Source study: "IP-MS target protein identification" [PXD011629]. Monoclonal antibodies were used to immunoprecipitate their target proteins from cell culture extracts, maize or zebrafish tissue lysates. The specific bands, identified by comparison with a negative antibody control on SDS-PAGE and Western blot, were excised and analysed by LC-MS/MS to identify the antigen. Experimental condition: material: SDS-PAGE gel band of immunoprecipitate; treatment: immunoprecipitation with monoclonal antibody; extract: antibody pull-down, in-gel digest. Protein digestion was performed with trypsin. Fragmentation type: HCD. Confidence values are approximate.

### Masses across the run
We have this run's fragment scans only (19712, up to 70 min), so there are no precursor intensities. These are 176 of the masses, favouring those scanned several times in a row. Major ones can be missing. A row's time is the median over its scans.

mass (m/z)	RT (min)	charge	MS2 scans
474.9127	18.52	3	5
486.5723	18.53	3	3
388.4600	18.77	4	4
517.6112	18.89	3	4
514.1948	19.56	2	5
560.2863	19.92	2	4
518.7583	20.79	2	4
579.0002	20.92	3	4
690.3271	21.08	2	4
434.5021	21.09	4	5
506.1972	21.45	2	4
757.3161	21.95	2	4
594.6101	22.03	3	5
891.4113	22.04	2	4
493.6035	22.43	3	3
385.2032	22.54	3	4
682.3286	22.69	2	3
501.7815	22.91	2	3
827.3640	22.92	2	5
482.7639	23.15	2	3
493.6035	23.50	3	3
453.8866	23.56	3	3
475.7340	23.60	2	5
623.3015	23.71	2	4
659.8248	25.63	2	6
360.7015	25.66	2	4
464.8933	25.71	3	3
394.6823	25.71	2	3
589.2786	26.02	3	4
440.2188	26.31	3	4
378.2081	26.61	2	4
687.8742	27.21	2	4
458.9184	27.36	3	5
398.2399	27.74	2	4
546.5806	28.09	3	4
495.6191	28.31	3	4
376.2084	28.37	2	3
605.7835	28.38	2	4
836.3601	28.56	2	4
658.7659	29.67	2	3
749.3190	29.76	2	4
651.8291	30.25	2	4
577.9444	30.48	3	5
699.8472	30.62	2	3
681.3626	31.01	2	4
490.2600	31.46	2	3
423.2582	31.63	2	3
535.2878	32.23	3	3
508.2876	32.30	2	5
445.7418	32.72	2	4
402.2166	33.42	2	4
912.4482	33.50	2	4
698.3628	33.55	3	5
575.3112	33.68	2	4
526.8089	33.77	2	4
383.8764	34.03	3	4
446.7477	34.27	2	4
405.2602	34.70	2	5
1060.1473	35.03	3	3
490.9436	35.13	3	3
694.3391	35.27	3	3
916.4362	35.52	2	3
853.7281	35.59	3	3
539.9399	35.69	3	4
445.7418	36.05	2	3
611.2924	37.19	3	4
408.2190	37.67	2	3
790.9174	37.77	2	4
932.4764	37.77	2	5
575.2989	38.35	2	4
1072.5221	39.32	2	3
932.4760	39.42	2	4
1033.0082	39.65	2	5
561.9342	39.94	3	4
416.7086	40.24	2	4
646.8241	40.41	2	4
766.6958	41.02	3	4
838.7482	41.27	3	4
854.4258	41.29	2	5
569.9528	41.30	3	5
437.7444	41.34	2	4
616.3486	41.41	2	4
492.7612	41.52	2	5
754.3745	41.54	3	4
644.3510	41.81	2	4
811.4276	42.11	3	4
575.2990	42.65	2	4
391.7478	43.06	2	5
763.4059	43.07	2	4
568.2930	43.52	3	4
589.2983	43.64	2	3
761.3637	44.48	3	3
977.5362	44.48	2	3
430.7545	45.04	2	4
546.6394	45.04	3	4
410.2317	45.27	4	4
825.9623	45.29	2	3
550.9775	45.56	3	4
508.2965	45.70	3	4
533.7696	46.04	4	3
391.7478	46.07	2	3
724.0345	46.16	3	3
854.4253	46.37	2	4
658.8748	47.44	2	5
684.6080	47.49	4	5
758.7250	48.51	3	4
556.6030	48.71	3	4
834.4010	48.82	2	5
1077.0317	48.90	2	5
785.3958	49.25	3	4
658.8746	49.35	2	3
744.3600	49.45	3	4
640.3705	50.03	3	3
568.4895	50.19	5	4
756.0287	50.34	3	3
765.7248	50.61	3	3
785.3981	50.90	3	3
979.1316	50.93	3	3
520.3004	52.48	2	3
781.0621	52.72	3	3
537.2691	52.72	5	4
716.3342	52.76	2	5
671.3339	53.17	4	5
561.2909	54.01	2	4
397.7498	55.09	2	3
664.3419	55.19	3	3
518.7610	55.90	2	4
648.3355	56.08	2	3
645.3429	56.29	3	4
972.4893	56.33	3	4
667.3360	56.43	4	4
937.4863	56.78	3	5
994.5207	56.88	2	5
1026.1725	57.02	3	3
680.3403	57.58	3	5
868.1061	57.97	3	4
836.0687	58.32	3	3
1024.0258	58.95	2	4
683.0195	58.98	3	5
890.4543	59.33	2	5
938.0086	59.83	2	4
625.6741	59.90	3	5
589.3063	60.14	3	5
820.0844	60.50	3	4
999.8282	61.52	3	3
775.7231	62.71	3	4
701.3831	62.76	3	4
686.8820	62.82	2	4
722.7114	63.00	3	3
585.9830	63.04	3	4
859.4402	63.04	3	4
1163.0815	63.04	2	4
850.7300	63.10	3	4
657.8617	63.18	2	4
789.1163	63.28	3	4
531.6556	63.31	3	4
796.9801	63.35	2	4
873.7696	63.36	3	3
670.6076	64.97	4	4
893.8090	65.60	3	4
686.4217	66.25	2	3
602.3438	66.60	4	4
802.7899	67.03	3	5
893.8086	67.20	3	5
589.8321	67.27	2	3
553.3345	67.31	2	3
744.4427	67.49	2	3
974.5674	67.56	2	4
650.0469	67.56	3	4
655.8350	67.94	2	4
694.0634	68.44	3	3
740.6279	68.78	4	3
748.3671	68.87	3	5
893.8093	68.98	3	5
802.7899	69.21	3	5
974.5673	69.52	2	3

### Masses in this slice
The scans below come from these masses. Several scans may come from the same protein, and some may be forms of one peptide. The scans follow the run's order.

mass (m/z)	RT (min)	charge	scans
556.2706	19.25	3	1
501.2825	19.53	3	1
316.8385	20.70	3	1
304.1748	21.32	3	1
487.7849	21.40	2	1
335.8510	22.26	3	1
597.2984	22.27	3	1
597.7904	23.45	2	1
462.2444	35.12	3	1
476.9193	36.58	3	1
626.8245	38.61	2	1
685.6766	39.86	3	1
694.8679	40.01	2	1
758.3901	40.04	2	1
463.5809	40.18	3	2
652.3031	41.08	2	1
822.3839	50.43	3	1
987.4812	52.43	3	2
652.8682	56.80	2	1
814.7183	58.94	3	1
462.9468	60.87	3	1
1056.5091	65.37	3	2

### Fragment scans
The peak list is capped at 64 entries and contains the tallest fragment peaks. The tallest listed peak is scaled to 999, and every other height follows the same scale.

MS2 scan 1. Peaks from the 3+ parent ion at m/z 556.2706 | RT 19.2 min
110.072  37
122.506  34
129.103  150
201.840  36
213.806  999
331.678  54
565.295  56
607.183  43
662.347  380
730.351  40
Peptide call: KRDSDAGSSTPTTSTR
Certainty: tentative, 60%
Alternatives: nothing close
Protein: SWI/SNF-related matrix-associated actin-dependent regulator of chromatin subfamily A member 4 (SMARCA4, P51532, Homo sapiens), if the peptide is right
Fragment assignments: 331.68 (y6++); 565.30 (y5); 662.35 (y6); 730.35 (b7)

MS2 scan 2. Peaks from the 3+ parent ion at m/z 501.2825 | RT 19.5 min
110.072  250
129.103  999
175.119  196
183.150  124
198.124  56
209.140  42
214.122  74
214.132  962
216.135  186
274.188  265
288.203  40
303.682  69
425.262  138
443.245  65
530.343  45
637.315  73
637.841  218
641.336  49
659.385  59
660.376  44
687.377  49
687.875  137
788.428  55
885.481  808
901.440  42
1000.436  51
Peptide call: KVSSSKPEENKIR
Certainty: confident, 99%
Alternatives: nothing close
Protein: Heat shock factor protein 2 (HSF2, Q03933, Homo sapiens)
Fragment assignments: 175.12 (y1); 288.20 (y2); 443.25 (y7++); 530.34 (y4); 637.84 (y11++); 659.39 (y5); 687.38 (y12++); 788.43 (y6); 885.48 (y7)

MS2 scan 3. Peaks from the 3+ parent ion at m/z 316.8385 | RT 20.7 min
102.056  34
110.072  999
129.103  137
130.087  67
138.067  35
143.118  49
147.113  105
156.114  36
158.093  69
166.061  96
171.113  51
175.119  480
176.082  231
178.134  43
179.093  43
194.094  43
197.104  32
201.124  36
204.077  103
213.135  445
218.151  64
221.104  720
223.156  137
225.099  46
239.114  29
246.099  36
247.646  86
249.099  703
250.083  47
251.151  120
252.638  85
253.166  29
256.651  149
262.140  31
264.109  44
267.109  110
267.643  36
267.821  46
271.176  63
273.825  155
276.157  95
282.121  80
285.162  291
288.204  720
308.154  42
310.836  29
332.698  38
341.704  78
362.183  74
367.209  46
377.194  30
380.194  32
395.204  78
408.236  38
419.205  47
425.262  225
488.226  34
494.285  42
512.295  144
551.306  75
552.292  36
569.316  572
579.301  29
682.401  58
Peptide call: EHLGSHIR
Certainty: confident, 99%
Alternatives: nothing close
Protein: Pro-interleukin-16 (IL16, Q14005, Homo sapiens)
Fragment assignments: 102.06 (a1); 110.07 (immonium H); 143.12 (int LG-CO); 158.09 (y1-NH3); 171.11 (int LG); 175.12 (y1); 197.10 (int SH-CO); 213.14 (y3++); 223.16 (int HL-CO); 225.10 (int SH); 239.11 (a2); 247.65 (y4-H2O++); 249.10 (b2-H2O); 251.15 (int HL); 256.65 (y4++); 264.11 (int GSH-H2O); 267.11 (b2); 271.18 (y2-NH3); 273.83 (y7+++); 276.16 (y5-H2O++); 282.12 (int GSH); 285.16 (y5++); 288.20 (y2); 310.84 (prec-H2O+++); 332.70 (y6-H2O++); 341.70 (y6++); 362.18 (b3-H2O); 380.19 (b3); 395.20 (int HLGS); 408.24 (y3-NH3); 419.21 (b4-H2O); 425.26 (y3); 494.29 (y4-H2O); 512.30 (y4); 551.31 (y5-H2O); 552.29 (y5-NH3); 569.32 (y5); 682.40 (y6)

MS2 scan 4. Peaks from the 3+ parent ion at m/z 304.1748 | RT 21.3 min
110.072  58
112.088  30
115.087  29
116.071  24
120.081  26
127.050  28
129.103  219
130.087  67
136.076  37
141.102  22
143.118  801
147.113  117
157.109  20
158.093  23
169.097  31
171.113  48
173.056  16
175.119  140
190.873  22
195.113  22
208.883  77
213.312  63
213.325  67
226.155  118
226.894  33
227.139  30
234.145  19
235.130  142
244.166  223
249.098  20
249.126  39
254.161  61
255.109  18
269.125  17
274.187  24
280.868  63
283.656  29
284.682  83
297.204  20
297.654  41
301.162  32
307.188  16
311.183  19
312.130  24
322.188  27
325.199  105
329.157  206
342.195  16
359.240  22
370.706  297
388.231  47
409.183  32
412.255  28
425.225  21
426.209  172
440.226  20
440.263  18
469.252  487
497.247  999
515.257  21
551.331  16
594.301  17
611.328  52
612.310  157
Peptide call: GLGDRPAPK
Certainty: confident, 99%
Alternatives: nothing close
Protein: ATPase family AAA domain-containing protein 3A (ATAD3A, Q9NVI7, Homo sapiens) (or a close relative)
Fragment assignments: 112.09 (immonium R-NH3); 129.10 (y1-H2O); 130.09 (y1-NH3); 143.12 (a2); 147.11 (y1); 171.11 (b2); 226.16 (y2-H2O); 227.14 (y2-NH3); 244.17 (y2); 284.68 (y5++); 325.20 (int RPA); 329.16 (int GDR); 342.20 (y6++); 370.71 (y7++); 412.26 (y4); 426.21 (int GDRP); 440.23 (int DRPA); 551.33 (y5-NH3)

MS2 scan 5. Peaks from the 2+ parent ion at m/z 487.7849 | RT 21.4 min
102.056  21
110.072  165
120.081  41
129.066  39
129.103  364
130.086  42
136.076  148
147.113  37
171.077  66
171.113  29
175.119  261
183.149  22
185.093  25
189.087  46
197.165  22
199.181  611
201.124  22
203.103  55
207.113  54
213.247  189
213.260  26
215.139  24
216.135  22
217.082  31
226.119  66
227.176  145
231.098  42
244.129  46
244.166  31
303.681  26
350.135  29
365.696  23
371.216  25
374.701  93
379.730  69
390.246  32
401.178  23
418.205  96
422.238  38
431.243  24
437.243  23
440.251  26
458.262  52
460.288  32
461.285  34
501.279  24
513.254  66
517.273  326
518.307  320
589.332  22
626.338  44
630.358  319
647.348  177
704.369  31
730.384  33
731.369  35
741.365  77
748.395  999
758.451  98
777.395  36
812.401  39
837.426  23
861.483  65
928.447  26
Peptide call: LITEGASKR
Certainty: confident, 99%
Alternatives: nothing close
Protein: Isocitrate dehydrogenase [NAD] subunit alpha, mitochondrial (IDH3A, P50213, Homo sapiens)
Fragment assignments: 102.06 (immonium E); 129.07 (int GA); 175.12 (y1); 199.18 (a2); 203.10 (int TE-CO); 215.14 (int IT); 216.14 (int SK); 227.18 (b2); 231.10 (int TE); 365.70 (y7-H2O++); 374.70 (y7++); 390.25 (y3); 422.24 (y8-H2O++); 431.24 (y8++); 461.29 (y4); 501.28 (y5-NH3); 518.31 (y5); 647.35 (y6); 730.38 (y7-H2O); 731.37 (y7-NH3); 748.40 (y7); 861.48 (y8)

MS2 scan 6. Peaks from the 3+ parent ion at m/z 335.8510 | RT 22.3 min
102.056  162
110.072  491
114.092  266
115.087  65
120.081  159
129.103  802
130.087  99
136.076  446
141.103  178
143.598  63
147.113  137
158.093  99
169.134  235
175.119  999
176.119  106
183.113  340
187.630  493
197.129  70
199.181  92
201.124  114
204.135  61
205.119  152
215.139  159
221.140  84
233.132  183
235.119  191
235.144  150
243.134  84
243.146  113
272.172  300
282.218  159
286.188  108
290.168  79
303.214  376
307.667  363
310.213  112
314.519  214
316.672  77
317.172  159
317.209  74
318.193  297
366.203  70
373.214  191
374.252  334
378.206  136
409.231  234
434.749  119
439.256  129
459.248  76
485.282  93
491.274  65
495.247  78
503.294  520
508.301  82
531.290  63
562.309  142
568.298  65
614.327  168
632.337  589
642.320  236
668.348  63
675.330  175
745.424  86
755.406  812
Peptide call: M[Oxidation]IIEEAKR
Certainty: confident, 99%
Alternatives: nothing close
Protein: T-complex protein 1 subunit epsilon (CCT5, P48643, Homo sapiens) (or a close relative)
Fragment assignments: 102.06 (immonium E); 143.60 (y2-NH3++); 158.09 (y1-NH3); 175.12 (y1); 187.63 (y3++); 197.13 (b2-CH4SO); 233.13 (a2); 243.15 (y4-H2O++); 286.19 (y2-NH3); 303.21 (y2); 307.67 (y5-H2O++); 310.21 (b3-CH4SO); 314.52 (prec-CH4SO+++); 316.67 (y5++); 373.21 (y6++); 374.25 (y3); 439.26 (b4-CH4SO); 485.28 (y4-H2O); 503.29 (y4); 568.30 (b5-CH4SO); 614.33 (y5-H2O); 632.34 (y5); 745.42 (y6)

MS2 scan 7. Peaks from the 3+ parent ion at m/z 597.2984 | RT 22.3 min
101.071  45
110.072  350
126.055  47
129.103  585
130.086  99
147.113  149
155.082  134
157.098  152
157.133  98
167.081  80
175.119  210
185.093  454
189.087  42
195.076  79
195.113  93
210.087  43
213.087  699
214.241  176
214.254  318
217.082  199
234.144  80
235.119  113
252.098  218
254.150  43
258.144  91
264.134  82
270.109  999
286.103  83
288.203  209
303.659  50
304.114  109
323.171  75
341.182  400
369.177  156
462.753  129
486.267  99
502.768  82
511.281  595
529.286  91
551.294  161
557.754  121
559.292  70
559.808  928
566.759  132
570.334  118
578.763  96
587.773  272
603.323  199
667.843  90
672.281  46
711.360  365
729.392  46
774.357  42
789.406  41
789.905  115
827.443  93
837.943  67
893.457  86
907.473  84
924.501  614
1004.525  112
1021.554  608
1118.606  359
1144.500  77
Peptide call: DPGVSESPPPGRQPNQK
Certainty: confident, 99%
Alternatives: nothing close
Protein: Pro-interleukin-16 (IL16, Q14005, Homo sapiens)
Fragment assignments: 101.07 (immonium Q); 129.10 (y1-H2O); 130.09 (y1-NH3); 147.11 (y1); 155.08 (int PG); 157.10 (int GV); 185.09 (a2); 189.09 (int SE-CO); 195.08 (b2-H2O); 195.11 (y3++); 213.09 (b2); 217.08 (int SE); 252.10 (b3-H2O); 254.15 (int PGV); 258.14 (y2-NH3); 270.11 (b3); 286.10 (int SES-H2O); 304.11 (int SES); 341.18 (a4); 369.18 (b4); 462.75 (y8++); 486.27 (y4); 502.77 (y9-NH3++); 511.28 (y9++); 551.29 (y10-NH3++); 559.81 (y10++); 603.32 (y11++); 667.84 (y12++); 672.28 (b7); 711.36 (y13++); 789.41 (y15++); 827.44 (y7); 907.47 (y8-NH3); 924.50 (y8); 1004.53 (y9-NH3); 1021.55 (y9); 1118.61 (y10)

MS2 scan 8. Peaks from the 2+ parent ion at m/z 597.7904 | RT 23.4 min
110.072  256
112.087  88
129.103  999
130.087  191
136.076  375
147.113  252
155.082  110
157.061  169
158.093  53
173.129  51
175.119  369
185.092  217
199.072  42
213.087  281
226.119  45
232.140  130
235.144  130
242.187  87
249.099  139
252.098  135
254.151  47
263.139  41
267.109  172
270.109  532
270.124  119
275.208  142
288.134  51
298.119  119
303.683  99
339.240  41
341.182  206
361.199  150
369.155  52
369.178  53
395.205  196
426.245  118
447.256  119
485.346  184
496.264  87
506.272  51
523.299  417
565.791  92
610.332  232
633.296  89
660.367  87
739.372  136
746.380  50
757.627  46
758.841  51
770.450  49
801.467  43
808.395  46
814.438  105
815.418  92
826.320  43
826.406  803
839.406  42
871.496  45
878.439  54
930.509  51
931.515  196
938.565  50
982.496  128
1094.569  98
Relative to scan 7, the neutral mass is about 595.31 Da lighter. Shared peaks include scan 7's b2, b3 and b4. Moved by the same mass: scan 7's y7 to 232.14 (y2 here), y9 to 426.25 (y4 here), y10 to 523.30 (y5 here).
Peptide call: DPGVSESPPPGR
Certainty: confident, 99%
Alternatives: nothing close
Protein: Pro-interleukin-16 (IL16, Q14005, Homo sapiens)
Fragment assignments: 112.09 (immonium R-NH3); 158.09 (y1-NH3); 175.12 (y1); 185.09 (a2); 213.09 (b2); 232.14 (y2); 252.10 (b3-H2O); 254.15 (int PGV); 270.11 (b3); 341.18 (a4); 369.18 (b4); 426.25 (y4); 506.27 (y5-NH3); 523.30 (y5); 610.33 (y6); 739.37 (y7); 808.40 (y8-H2O); 826.41 (y8); 982.50 (y10)

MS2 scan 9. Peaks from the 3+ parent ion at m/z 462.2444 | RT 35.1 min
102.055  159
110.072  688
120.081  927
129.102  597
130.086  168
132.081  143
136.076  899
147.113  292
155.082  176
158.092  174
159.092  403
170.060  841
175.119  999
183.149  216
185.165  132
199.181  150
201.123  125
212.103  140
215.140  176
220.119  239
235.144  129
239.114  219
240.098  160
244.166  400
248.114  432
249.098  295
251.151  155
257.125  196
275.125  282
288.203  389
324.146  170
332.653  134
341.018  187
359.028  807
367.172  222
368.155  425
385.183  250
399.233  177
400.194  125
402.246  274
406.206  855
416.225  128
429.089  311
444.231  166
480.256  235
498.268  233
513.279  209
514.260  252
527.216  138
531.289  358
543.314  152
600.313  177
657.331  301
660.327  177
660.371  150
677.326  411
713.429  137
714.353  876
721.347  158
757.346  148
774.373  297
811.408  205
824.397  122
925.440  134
Peptide call: QQQLLNEENLR
Certainty: confident, 99%
Alternatives: nothing close
Protein: ATPase family AAA domain-containing protein 3A (ATAD3A, Q9NVI7, Homo sapiens) (or a close relative)
Fragment assignments: 102.06 (immonium E); 158.09 (y1-NH3); 175.12 (y1); 239.11 (b2-H2O); 240.10 (b2-NH3); 257.13 (b2); 288.20 (y2); 367.17 (b3-H2O); 368.16 (b3-NH3); 385.18 (b3); 402.25 (y3); 444.23 (y7++); 480.26 (b4-H2O); 498.27 (b4); 513.28 (y4-H2O); 514.26 (y4-NH3); 531.29 (y4); 660.33 (y5); 757.35 (y6-NH3); 774.37 (y6)

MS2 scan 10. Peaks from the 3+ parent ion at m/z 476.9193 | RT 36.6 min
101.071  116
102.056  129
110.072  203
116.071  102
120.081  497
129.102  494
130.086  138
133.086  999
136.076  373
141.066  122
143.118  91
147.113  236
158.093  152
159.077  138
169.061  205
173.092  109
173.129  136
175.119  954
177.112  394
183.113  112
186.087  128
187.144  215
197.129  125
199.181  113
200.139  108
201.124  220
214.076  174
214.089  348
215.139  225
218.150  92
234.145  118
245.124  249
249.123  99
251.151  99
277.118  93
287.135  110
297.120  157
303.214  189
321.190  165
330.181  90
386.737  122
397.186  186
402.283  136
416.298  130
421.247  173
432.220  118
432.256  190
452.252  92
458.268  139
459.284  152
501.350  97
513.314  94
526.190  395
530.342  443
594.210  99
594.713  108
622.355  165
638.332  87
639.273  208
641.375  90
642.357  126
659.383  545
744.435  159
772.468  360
Peptide call: QGQDDLLENIKR
Certainty: confident, 99%
Alternatives: nothing close
Protein: Heat shock factor protein 2 (HSF2, Q03933, Homo sapiens)
Fragment assignments: 101.07 (a1); 102.06 (immonium E); 158.09 (a2); 169.06 (b2-NH3); 175.12 (y1); 186.09 (b2); 200.14 (y3-NH3++); 297.12 (b3-NH3); 303.21 (y2); 321.19 (y5-H2O++); 386.74 (y6++); 416.30 (y3); 513.31 (y4-NH3); 526.19 (b5-H2O); 530.34 (y4); 639.27 (b6-H2O); 641.38 (y5-H2O); 642.36 (y5-NH3); 659.38 (y5); 772.47 (y6)

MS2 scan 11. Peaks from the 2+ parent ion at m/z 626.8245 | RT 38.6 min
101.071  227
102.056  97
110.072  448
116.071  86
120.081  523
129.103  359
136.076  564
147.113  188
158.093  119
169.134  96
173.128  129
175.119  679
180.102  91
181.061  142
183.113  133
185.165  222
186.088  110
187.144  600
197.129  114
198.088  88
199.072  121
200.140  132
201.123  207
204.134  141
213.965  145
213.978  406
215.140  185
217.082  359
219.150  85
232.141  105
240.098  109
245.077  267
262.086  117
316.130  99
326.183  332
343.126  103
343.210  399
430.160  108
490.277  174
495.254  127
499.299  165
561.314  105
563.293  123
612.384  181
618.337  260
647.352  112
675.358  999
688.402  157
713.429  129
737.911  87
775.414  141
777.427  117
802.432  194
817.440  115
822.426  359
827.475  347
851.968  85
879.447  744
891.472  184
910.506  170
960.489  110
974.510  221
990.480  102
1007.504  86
Peptide call: TLM[Oxidation]NTIM[Oxidation]QLR
Certainty: confident, 99%
Alternatives: nothing close
Protein: SWI/SNF-related matrix-associated actin-dependent regulator of chromatin subfamily A member 4 (SMARCA4, P51532, Homo sapiens) (or a close relative)
Fragment assignments: 101.07 (immonium Q); 158.09 (y1-NH3); 175.12 (y1); 187.14 (a2); 197.13 (b2-H2O); 215.14 (b2); 499.30 (y4-CH4SO); 563.29 (y4); 612.38 (y5-CH4SO); 713.43 (y6-CH4SO); 777.43 (y6); 827.48 (y7-CH4SO); 891.47 (y7); 974.51 (y8-CH4SO)
Looks chimeric with: DEQGFGGAFPAR, charge 2, m/z 626.29; its peaks: 245.08 (b2); 343.21 (y3); 430.16 (b4); 490.28 (y4); 561.31 (y5); 618.34 (y6); 675.36 (y7); 822.43 (y8); 879.45 (y9); 1007.50 (y10)

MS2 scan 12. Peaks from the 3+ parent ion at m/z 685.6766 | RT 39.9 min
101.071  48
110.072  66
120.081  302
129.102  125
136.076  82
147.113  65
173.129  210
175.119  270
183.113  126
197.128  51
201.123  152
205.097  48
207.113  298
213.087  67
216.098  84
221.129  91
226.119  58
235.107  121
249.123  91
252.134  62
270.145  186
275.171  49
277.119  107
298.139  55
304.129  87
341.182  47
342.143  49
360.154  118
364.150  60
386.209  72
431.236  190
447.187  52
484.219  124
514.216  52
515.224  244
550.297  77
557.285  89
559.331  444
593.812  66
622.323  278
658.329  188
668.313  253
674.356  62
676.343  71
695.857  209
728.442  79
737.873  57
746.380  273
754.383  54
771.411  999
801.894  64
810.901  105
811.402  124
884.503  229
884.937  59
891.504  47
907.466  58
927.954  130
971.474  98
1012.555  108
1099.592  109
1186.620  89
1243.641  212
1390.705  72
Peptide call: ISSFETFGSSQLPDKGAQR
Certainty: confident, 99%
Alternatives: nothing close
Protein: Pro-interleukin-16 (IL16, Q14005, Homo sapiens)
Fragment assignments: 101.07 (immonium Q); 120.08 (immonium F); 173.13 (a2); 175.12 (y1); 183.11 (b2-H2O); 201.12 (b2); 205.10 (int FG); 207.11 (int SF-CO); 213.09 (int PD); 216.10 (int SQ); 221.13 (int TF-CO); 235.11 (int SF); 249.12 (int TF); 270.15 (b3-H2O); 277.12 (int FE); 341.18 (int PDK); 360.15 (int GSSQ); 364.15 (int SFE); 386.21 (y7++); 431.24 (y4); 550.30 (y10++); 559.33 (y5); 593.81 (y11++); 622.32 (y12++); 674.36 (y6); 695.86 (y13++); 737.87 (y14-NH3++); 746.38 (y14++); 754.38 (y7-NH3); 771.41 (y7); 801.89 (y15-H2O++); 810.90 (y15++); 811.40 (y15++ isotope); 884.50 (y8); 927.95 (y17++); 971.47 (y18++); 1012.56 (y9); 1099.59 (y10); 1186.62 (y11); 1243.64 (y12); 1390.71 (y13)

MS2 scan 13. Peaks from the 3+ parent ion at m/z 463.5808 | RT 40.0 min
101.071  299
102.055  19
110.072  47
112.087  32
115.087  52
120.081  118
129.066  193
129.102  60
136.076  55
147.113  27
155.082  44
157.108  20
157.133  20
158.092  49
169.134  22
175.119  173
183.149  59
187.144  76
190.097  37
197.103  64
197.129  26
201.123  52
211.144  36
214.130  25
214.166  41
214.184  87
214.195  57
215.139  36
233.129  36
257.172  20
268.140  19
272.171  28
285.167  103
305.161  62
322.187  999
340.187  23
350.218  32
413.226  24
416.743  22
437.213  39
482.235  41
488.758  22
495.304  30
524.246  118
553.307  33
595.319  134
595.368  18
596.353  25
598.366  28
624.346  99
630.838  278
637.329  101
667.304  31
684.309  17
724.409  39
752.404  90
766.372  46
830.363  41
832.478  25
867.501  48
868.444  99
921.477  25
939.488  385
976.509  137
Peptide call: GAAGRPLELSDFR
Certainty: confident, 99%
Alternatives: nothing close
Protein: Lamina-associated polypeptide 2, isoforms beta/gamma (TMPO, P42167, Homo sapiens)
Fragment assignments: 101.07 (a2); 102.06 (immonium E); 112.09 (immonium R-NH3); 120.08 (immonium F); 129.07 (b2); 157.11 (y1-H2O); 158.09 (y1-NH3); 175.12 (y1); 183.15 (int PL-CO); 201.12 (int LS); 211.14 (int PL); 214.13 (int GR); 285.17 (int AGR); 305.16 (y2-NH3); 322.19 (y2); 340.19 (int PLE); 413.23 (b5); 437.21 (y3); 488.76 (y8++); 524.25 (y4); 595.32 (y10++); 630.84 (y11++); 637.33 (y5); 724.41 (a8); 752.40 (b8); 766.37 (y6); 976.51 (y8)

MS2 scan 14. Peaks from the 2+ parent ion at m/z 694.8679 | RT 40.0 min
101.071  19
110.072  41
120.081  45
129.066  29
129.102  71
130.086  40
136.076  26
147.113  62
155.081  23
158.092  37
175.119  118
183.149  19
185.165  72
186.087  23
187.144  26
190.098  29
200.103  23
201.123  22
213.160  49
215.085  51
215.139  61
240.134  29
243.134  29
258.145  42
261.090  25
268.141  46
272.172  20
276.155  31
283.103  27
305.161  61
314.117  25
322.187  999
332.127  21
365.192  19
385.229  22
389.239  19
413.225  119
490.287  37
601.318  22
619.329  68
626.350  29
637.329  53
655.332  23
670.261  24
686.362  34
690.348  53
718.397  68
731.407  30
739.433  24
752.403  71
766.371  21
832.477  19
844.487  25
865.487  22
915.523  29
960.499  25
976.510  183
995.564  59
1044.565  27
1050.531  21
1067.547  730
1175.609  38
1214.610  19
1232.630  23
The same neutral mass as scan 13, at another charge and at about the same time. Shared peaks include scan 13's b2, b5, b8, y1, y2, y5, y6 and y8.
Peptide call: GAAGRPLELSDFR
Certainty: confident, 99%
Alternatives: nothing close
Protein: Lamina-associated polypeptide 2, isoforms beta/gamma (TMPO, P42167, Homo sapiens)
Fragment assignments: 101.07 (a2); 120.08 (immonium F); 129.07 (b2); 158.09 (y1-NH3); 175.12 (y1); 200.10 (b3); 201.12 (int LS); 215.14 (int LE-CO); 243.13 (int LE); 305.16 (y2-NH3); 322.19 (y2); 385.23 (a5); 413.23 (b5); 637.33 (y5); 655.33 (int PLELSD); 752.40 (b8); 766.37 (y6); 865.49 (b9); 976.51 (y8); 1067.55 (b11); 1214.61 (b12)

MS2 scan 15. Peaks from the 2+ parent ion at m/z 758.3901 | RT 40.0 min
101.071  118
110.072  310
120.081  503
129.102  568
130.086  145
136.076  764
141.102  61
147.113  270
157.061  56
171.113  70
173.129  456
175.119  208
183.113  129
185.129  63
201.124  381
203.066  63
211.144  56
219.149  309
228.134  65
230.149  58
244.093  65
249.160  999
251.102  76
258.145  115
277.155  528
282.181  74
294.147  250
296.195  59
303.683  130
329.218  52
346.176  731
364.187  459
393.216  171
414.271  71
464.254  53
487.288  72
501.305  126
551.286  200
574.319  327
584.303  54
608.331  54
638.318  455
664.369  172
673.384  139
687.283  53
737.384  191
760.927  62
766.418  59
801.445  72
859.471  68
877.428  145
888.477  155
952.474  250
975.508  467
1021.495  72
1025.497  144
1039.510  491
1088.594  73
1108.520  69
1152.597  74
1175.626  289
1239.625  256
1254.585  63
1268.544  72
Peptide call: LYSISSQVSSAVM[Oxidation]K
Certainty: confident, 99%
Alternatives: nothing close
Protein: Pro-interleukin-16 (IL16, Q14005, Homo sapiens)
Fragment assignments: 101.07 (immonium Q); 129.10 (y1-H2O); 130.09 (y1-NH3); 136.08 (immonium Y); 147.11 (y1); 171.11 (int AV); 173.13 (int SI-CO); 183.11 (int SI-H2O); 201.12 (int SI); 228.13 (int QV); 230.15 (y2-CH4SO); 249.16 (a2); 251.10 (int YS); 258.15 (int SAV); 277.16 (b2); 294.15 (y2); 329.22 (y3-CH4SO); 346.18 (b3-H2O); 364.19 (b3); 393.22 (y3); 464.25 (y4); 487.29 (y5-CH4SO); 551.29 (y5); 574.32 (y6-CH4SO); 638.32 (y6); 673.38 (y7-CH4SO); 737.38 (y7); 801.45 (y8-CH4SO); 888.48 (y9-CH4SO); 952.47 (y9); 975.51 (y10-CH4SO); 1021.50 (y10-H2O); 1039.51 (y10); 1088.59 (y11-CH4SO); 1152.60 (y11); 1175.63 (y12-CH4SO); 1239.63 (y12)

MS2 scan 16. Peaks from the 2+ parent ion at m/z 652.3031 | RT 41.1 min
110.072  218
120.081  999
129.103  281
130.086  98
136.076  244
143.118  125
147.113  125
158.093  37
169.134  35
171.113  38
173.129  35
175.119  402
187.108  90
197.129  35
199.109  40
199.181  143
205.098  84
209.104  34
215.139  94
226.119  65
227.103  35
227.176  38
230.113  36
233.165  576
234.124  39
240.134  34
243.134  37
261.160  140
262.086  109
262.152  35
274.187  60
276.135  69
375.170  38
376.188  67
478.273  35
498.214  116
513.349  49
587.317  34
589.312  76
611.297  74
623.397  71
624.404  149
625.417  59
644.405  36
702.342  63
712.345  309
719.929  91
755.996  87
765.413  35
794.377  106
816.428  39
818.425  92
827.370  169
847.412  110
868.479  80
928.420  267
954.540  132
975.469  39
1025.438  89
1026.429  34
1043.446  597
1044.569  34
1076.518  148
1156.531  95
Peptide call: FLDTDTIC[Carbamidomethyl]YR
Certainty: confident, 99%
Alternatives: nothing close
Protein: ATP synthase mitochondrial F1 complex assembly factor 2 (ATPAF2, Q8N5M1, Homo sapiens)
Fragment assignments: 120.08 (immonium F); 136.08 (immonium Y); 158.09 (y1-NH3); 175.12 (y1); 197.13 (int TI-H2O); 215.14 (int TI); 233.17 (a2); 261.16 (b2); 375.17 (int TIC[Carbamidomethyl]); 376.19 (b3); 498.21 (y3); 611.30 (y4); 712.35 (y5); 827.37 (y6); 928.42 (y7); 1025.44 (y8-H2O); 1026.43 (y8-NH3); 1043.45 (y8); 1156.53 (y9)

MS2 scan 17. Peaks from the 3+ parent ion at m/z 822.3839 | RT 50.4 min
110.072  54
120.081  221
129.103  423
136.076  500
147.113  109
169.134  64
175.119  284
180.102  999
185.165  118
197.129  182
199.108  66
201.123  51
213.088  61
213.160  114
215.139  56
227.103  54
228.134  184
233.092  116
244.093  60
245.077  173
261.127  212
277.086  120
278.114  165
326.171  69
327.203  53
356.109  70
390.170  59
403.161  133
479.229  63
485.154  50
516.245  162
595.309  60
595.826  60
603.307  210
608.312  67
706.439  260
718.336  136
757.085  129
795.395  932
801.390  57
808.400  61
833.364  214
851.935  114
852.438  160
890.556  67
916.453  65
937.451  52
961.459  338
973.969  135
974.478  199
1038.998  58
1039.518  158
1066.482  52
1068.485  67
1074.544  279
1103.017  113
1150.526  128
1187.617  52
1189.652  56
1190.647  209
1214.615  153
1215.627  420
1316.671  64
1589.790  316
Peptide call: LM[Oxidation]EEDELPSW[Dioxidation]IIKDDAEVER
Certainty: leaning, 75%
Alternatives: LM[Oxidation]EEDELPSW[Dioxidation]ILKDDAEVER (doubtful, 15%)
Protein: SWI/SNF-related matrix-associated actin-dependent regulator of chromatin subfamily A member 4 (SMARCA4, P51532, Homo sapiens) (or a close relative)
Fragment assignments (top candidate): 175.12 (y1); 197.13 (b2-CH4SO); 261.13 (b2); 326.17 (b3-CH4SO); 390.17 (b3); 403.16 (int PSW[Dioxidation]); 516.25 (int LPSW[Dioxidation]); 603.31 (y5); 718.34 (y6); 795.40 (y13++); 833.36 (y7); 851.94 (y14++); 852.44 (y14++ isotope); 916.45 (y15++); 961.46 (y8); 973.97 (y16++); 974.48 (y16++ isotope); 1074.54 (y9); 1103.02 (y18++); 1187.62 (y10); 1589.79 (y13)

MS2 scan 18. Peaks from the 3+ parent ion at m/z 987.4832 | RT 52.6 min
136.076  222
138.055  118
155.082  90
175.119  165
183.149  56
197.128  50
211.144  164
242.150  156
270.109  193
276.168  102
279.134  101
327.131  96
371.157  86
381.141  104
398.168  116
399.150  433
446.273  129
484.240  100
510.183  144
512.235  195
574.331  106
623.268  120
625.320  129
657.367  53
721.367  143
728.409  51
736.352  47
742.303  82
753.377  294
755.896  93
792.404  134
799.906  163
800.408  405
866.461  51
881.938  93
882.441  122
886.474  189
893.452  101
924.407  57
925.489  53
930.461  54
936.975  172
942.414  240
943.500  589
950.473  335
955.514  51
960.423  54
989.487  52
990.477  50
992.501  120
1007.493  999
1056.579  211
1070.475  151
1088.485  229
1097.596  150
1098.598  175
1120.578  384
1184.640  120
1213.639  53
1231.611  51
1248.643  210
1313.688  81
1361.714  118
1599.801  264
Peptide call: GAASEQSETVQPGDEILQLGGTAM[Oxidation]QGLTR
Certainty: confident, 99%
Alternatives: nothing close
Protein: Pro-interleukin-16 (IL16, Q14005, Homo sapiens)
Fragment assignments: 155.08 (int PG); 175.12 (y1); 242.15 (int LQ); 270.11 (int PGD); 276.17 (y2); 398.17 (b5-H2O); 399.15 (int PGDE); 446.27 (y4); 512.24 (int PGDEI); 574.33 (y5); 625.32 (int PGDEIL); 657.37 (y6-CH4SO); 721.37 (y6); 728.41 (y7-CH4SO); 742.30 (b8-H2O); 792.40 (y7); 886.47 (y9-CH4SO); 893.45 (y8); 936.98 (y18++); 942.41 (b10-H2O); 943.50 (y10-CH4SO); 950.47 (y9); 960.42 (b10); 989.49 (y10-H2O); 990.48 (y10-NH3); 992.50 (y19-NH3++); 1007.49 (y10); 1056.58 (y11-CH4SO); 1070.48 (b11-H2O); 1088.49 (b11); 1120.58 (y11); 1184.64 (y12-CH4SO); 1231.61 (y12-NH3); 1248.64 (y12); 1361.71 (y13)

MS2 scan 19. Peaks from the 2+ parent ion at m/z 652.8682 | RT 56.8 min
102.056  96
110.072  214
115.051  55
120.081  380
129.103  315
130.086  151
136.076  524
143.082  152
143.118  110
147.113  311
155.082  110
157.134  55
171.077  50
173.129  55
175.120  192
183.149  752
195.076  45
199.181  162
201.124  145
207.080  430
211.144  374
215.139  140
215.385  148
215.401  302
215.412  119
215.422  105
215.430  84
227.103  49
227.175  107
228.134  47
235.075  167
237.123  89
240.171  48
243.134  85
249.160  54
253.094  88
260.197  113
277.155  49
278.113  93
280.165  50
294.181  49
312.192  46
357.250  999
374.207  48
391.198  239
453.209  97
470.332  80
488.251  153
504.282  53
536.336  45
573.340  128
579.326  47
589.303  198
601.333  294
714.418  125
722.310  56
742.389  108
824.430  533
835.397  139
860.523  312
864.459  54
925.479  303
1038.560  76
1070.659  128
Peptide call: unknown

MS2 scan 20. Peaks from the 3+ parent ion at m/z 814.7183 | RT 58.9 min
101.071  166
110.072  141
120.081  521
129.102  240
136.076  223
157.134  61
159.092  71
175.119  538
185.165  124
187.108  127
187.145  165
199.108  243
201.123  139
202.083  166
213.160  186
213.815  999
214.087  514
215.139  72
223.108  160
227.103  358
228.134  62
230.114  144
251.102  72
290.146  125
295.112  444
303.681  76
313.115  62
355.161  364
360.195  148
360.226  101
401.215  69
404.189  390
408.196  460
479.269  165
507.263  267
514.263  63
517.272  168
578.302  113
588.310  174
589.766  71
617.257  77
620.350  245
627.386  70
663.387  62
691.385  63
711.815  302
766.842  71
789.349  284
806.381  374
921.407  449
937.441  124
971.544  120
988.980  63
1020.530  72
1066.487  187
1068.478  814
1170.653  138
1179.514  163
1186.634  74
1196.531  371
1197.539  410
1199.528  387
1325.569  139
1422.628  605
Peptide call: FM[Oxidation]LVLASNQPEQFDW[Dioxidation]AINDR
Certainty: fairly confident, 90%
Alternatives: nothing close
Protein: ATPase family AAA domain-containing protein 3A (ATAD3A, Q9NVI7, Homo sapiens)
Fragment assignments: 101.07 (immonium Q); 120.08 (immonium F); 159.09 (immonium W); 175.12 (y1); 185.17 (int LV-CO); 199.11 (int PE-CO); 202.08 (int SN); 213.16 (int LV); 227.10 (int PE); 228.13 (int IN); 290.15 (y2); 295.11 (b2); 355.16 (int QPE); 360.20 (int M[Oxidation]LV); 404.19 (y3); 408.20 (b3); 479.27 (a4); 507.26 (b4); 517.27 (y4); 588.31 (y5); 589.77 (y9-H2O++); 617.26 (int PEQFD); 620.35 (b5); 627.39 (b6-CH4SO); 663.39 (a6); 691.39 (b6); 711.82 (y11++); 766.84 (y12-H2O++); 789.35 (y6-NH3); 806.38 (y6); 921.41 (y7); 1068.48 (y8); 1179.51 (y9-NH3); 1196.53 (y9); 1197.54 (y9 isotope); 1325.57 (y10); 1422.63 (y11)

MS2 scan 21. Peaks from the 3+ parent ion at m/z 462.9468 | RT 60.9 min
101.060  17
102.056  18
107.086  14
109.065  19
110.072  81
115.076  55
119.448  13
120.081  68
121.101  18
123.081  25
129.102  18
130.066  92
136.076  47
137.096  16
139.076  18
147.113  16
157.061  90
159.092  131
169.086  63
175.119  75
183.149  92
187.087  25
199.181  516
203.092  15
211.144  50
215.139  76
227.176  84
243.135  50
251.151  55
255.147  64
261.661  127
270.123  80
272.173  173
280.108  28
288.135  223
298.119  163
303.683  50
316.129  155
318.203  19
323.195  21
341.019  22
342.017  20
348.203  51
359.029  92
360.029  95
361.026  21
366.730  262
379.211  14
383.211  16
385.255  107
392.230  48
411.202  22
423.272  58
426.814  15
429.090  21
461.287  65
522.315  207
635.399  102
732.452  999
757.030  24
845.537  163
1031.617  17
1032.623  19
Peptide call: LIEWLPLHLPR
Certainty: confident, 99%
Alternatives: nothing close
Protein: Acyl-CoA dehydrogenase family member 10 (ACAD10, Q6JQN1, Homo sapiens)
Fragment assignments: 102.06 (immonium E); 110.07 (immonium H); 159.09 (immonium W); 175.12 (y1); 183.15 (int LP-CO); 199.18 (a2); 211.14 (int LP); 215.14 (int IE-CO); 227.18 (b2); 243.14 (int IE); 251.15 (int LH); 255.15 (y2-NH3); 261.66 (y4++); 272.17 (y2); 288.14 (int EW-CO); 298.12 (int EW-H2O); 316.13 (int EW); 318.20 (y5++); 348.20 (int PLH); 366.73 (y6++); 385.26 (y3); 423.27 (y7++); 461.29 (int LPLH); 522.32 (y4); 635.40 (y5); 732.45 (y6); 845.54 (y7); 1031.62 (y8); 1032.62 (y8 isotope)

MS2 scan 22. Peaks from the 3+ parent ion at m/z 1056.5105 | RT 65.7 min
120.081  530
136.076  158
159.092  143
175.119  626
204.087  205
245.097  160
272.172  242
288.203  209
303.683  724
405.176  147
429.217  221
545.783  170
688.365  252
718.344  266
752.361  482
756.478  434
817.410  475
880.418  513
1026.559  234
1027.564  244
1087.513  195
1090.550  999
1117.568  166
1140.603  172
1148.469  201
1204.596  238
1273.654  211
Peptide call: AFADALEVIPMALSENSGM[Oxidation]NPIQTM[Oxidation]TEVR
Certainty: tentative, 55%
Alternatives: AFADALEVIPM[Oxidation]ALSENSGMNPIQTM[Oxidation]TEVR (doubtful, 35%)
Protein: T-complex protein 1 subunit epsilon (CCT5, P48643, Homo sapiens)
Fragment assignments (top candidate): 120.08 (immonium F); 175.12 (y1); 405.18 (b4); 545.78 (y9++); 688.37 (y6-CH4SO); 718.34 (b7); 752.36 (y6); 817.41 (b8); 880.42 (y7); 1026.56 (y9-CH4SO); 1027.56 (y9-CH4SO isotope); 1090.55 (y9); 1140.60 (y10-CH4SO); 1204.60 (y10)

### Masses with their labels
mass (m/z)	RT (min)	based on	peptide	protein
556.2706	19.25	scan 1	KRDSDAGSSTPTTSTR (uncertain)	SMARCA4, if the peptide is right
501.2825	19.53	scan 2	KVSSSKPEENKIR	HSF2
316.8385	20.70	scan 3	EHLGSHIR	IL16
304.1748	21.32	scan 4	GLGDRPAPK	ATAD3A (or a close relative)
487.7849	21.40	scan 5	LITEGASKR	IDH3A
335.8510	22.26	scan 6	M[Oxidation]IIEEAKR	CCT5 (or a close relative)
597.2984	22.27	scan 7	DPGVSESPPPGRQPNQK	IL16
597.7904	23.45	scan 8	DPGVSESPPPGR	IL16
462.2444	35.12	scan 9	QQQLLNEENLR	ATAD3A (or a close relative)
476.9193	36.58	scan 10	QGQDDLLENIKR	HSF2
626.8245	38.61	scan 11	TLM[Oxidation]NTIM[Oxidation]QLR	SMARCA4 (or a close relative)
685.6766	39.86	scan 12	ISSFETFGSSQLPDKGAQR	IL16
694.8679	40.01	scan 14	GAAGRPLELSDFR	TMPO
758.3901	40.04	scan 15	LYSISSQVSSAVM[Oxidation]K	IL16
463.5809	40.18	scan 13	GAAGRPLELSDFR	TMPO
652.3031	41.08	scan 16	FLDTDTIC[Carbamidomethyl]YR	ATPAF2
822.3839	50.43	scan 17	LM[Oxidation]EEDELPSW[Dioxidation]IIKDDAEVER (I or L uncertain)	SMARCA4 (or a close relative)
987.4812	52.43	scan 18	GAASEQSETVQPGDEILQLGGTAM[Oxidation]QGLTR	IL16
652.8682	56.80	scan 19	not assigned	-
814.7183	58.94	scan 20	FM[Oxidation]LVLASNQPEQFDW[Dioxidation]AINDR	ATAD3A
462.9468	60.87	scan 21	LIEWLPLHLPR	ACAD10
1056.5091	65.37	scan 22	AFADALEVIPMALSENSGM[Oxidation]NPIQTM[Oxidation]TEVR (site uncertain)	CCT5

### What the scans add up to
- Scans 2 and 10: 2 peptides of Heat shock factor protein 2 (HSF2, Q03933, Homo sapiens). These scans cover residues 98-122 of its 536 residues.
- Scans 3, 7, 8, 12, 15 and 18: 6 peptides of Pro-interleukin-16 (IL16, Q14005, Homo sapiens). These scans cover residues 824-831, 843-861, 916-932, 987-1000 and 1269-1297 of its 1332 residues.
- Scans 4, 9 and 20: 3 peptides of ATPase family AAA domain-containing protein 3A (ATAD3A, Q9NVI7, Homo sapiens). These scans cover residues 36-44, 147-157 and 447-466 of its 586 residues. 2 of the peptides could also come from a close relative.
- Scans 6 and 22: 2 peptides of T-complex protein 1 subunit epsilon (CCT5, P48643, Homo sapiens). These scans cover residues 393-400 and 450-478 of its 541 residues. 1 of the peptides could also come from a close relative.
- Scans 11 and 17: 2 peptides of SWI/SNF-related matrix-associated actin-dependent regulator of chromatin subfamily A member 4 (SMARCA4, P51532, Homo sapiens). These scans cover residues 1034-1043 and 1337-1356 of its 1647 residues. Each could also come from a close relative. Scan 1 may belong here too.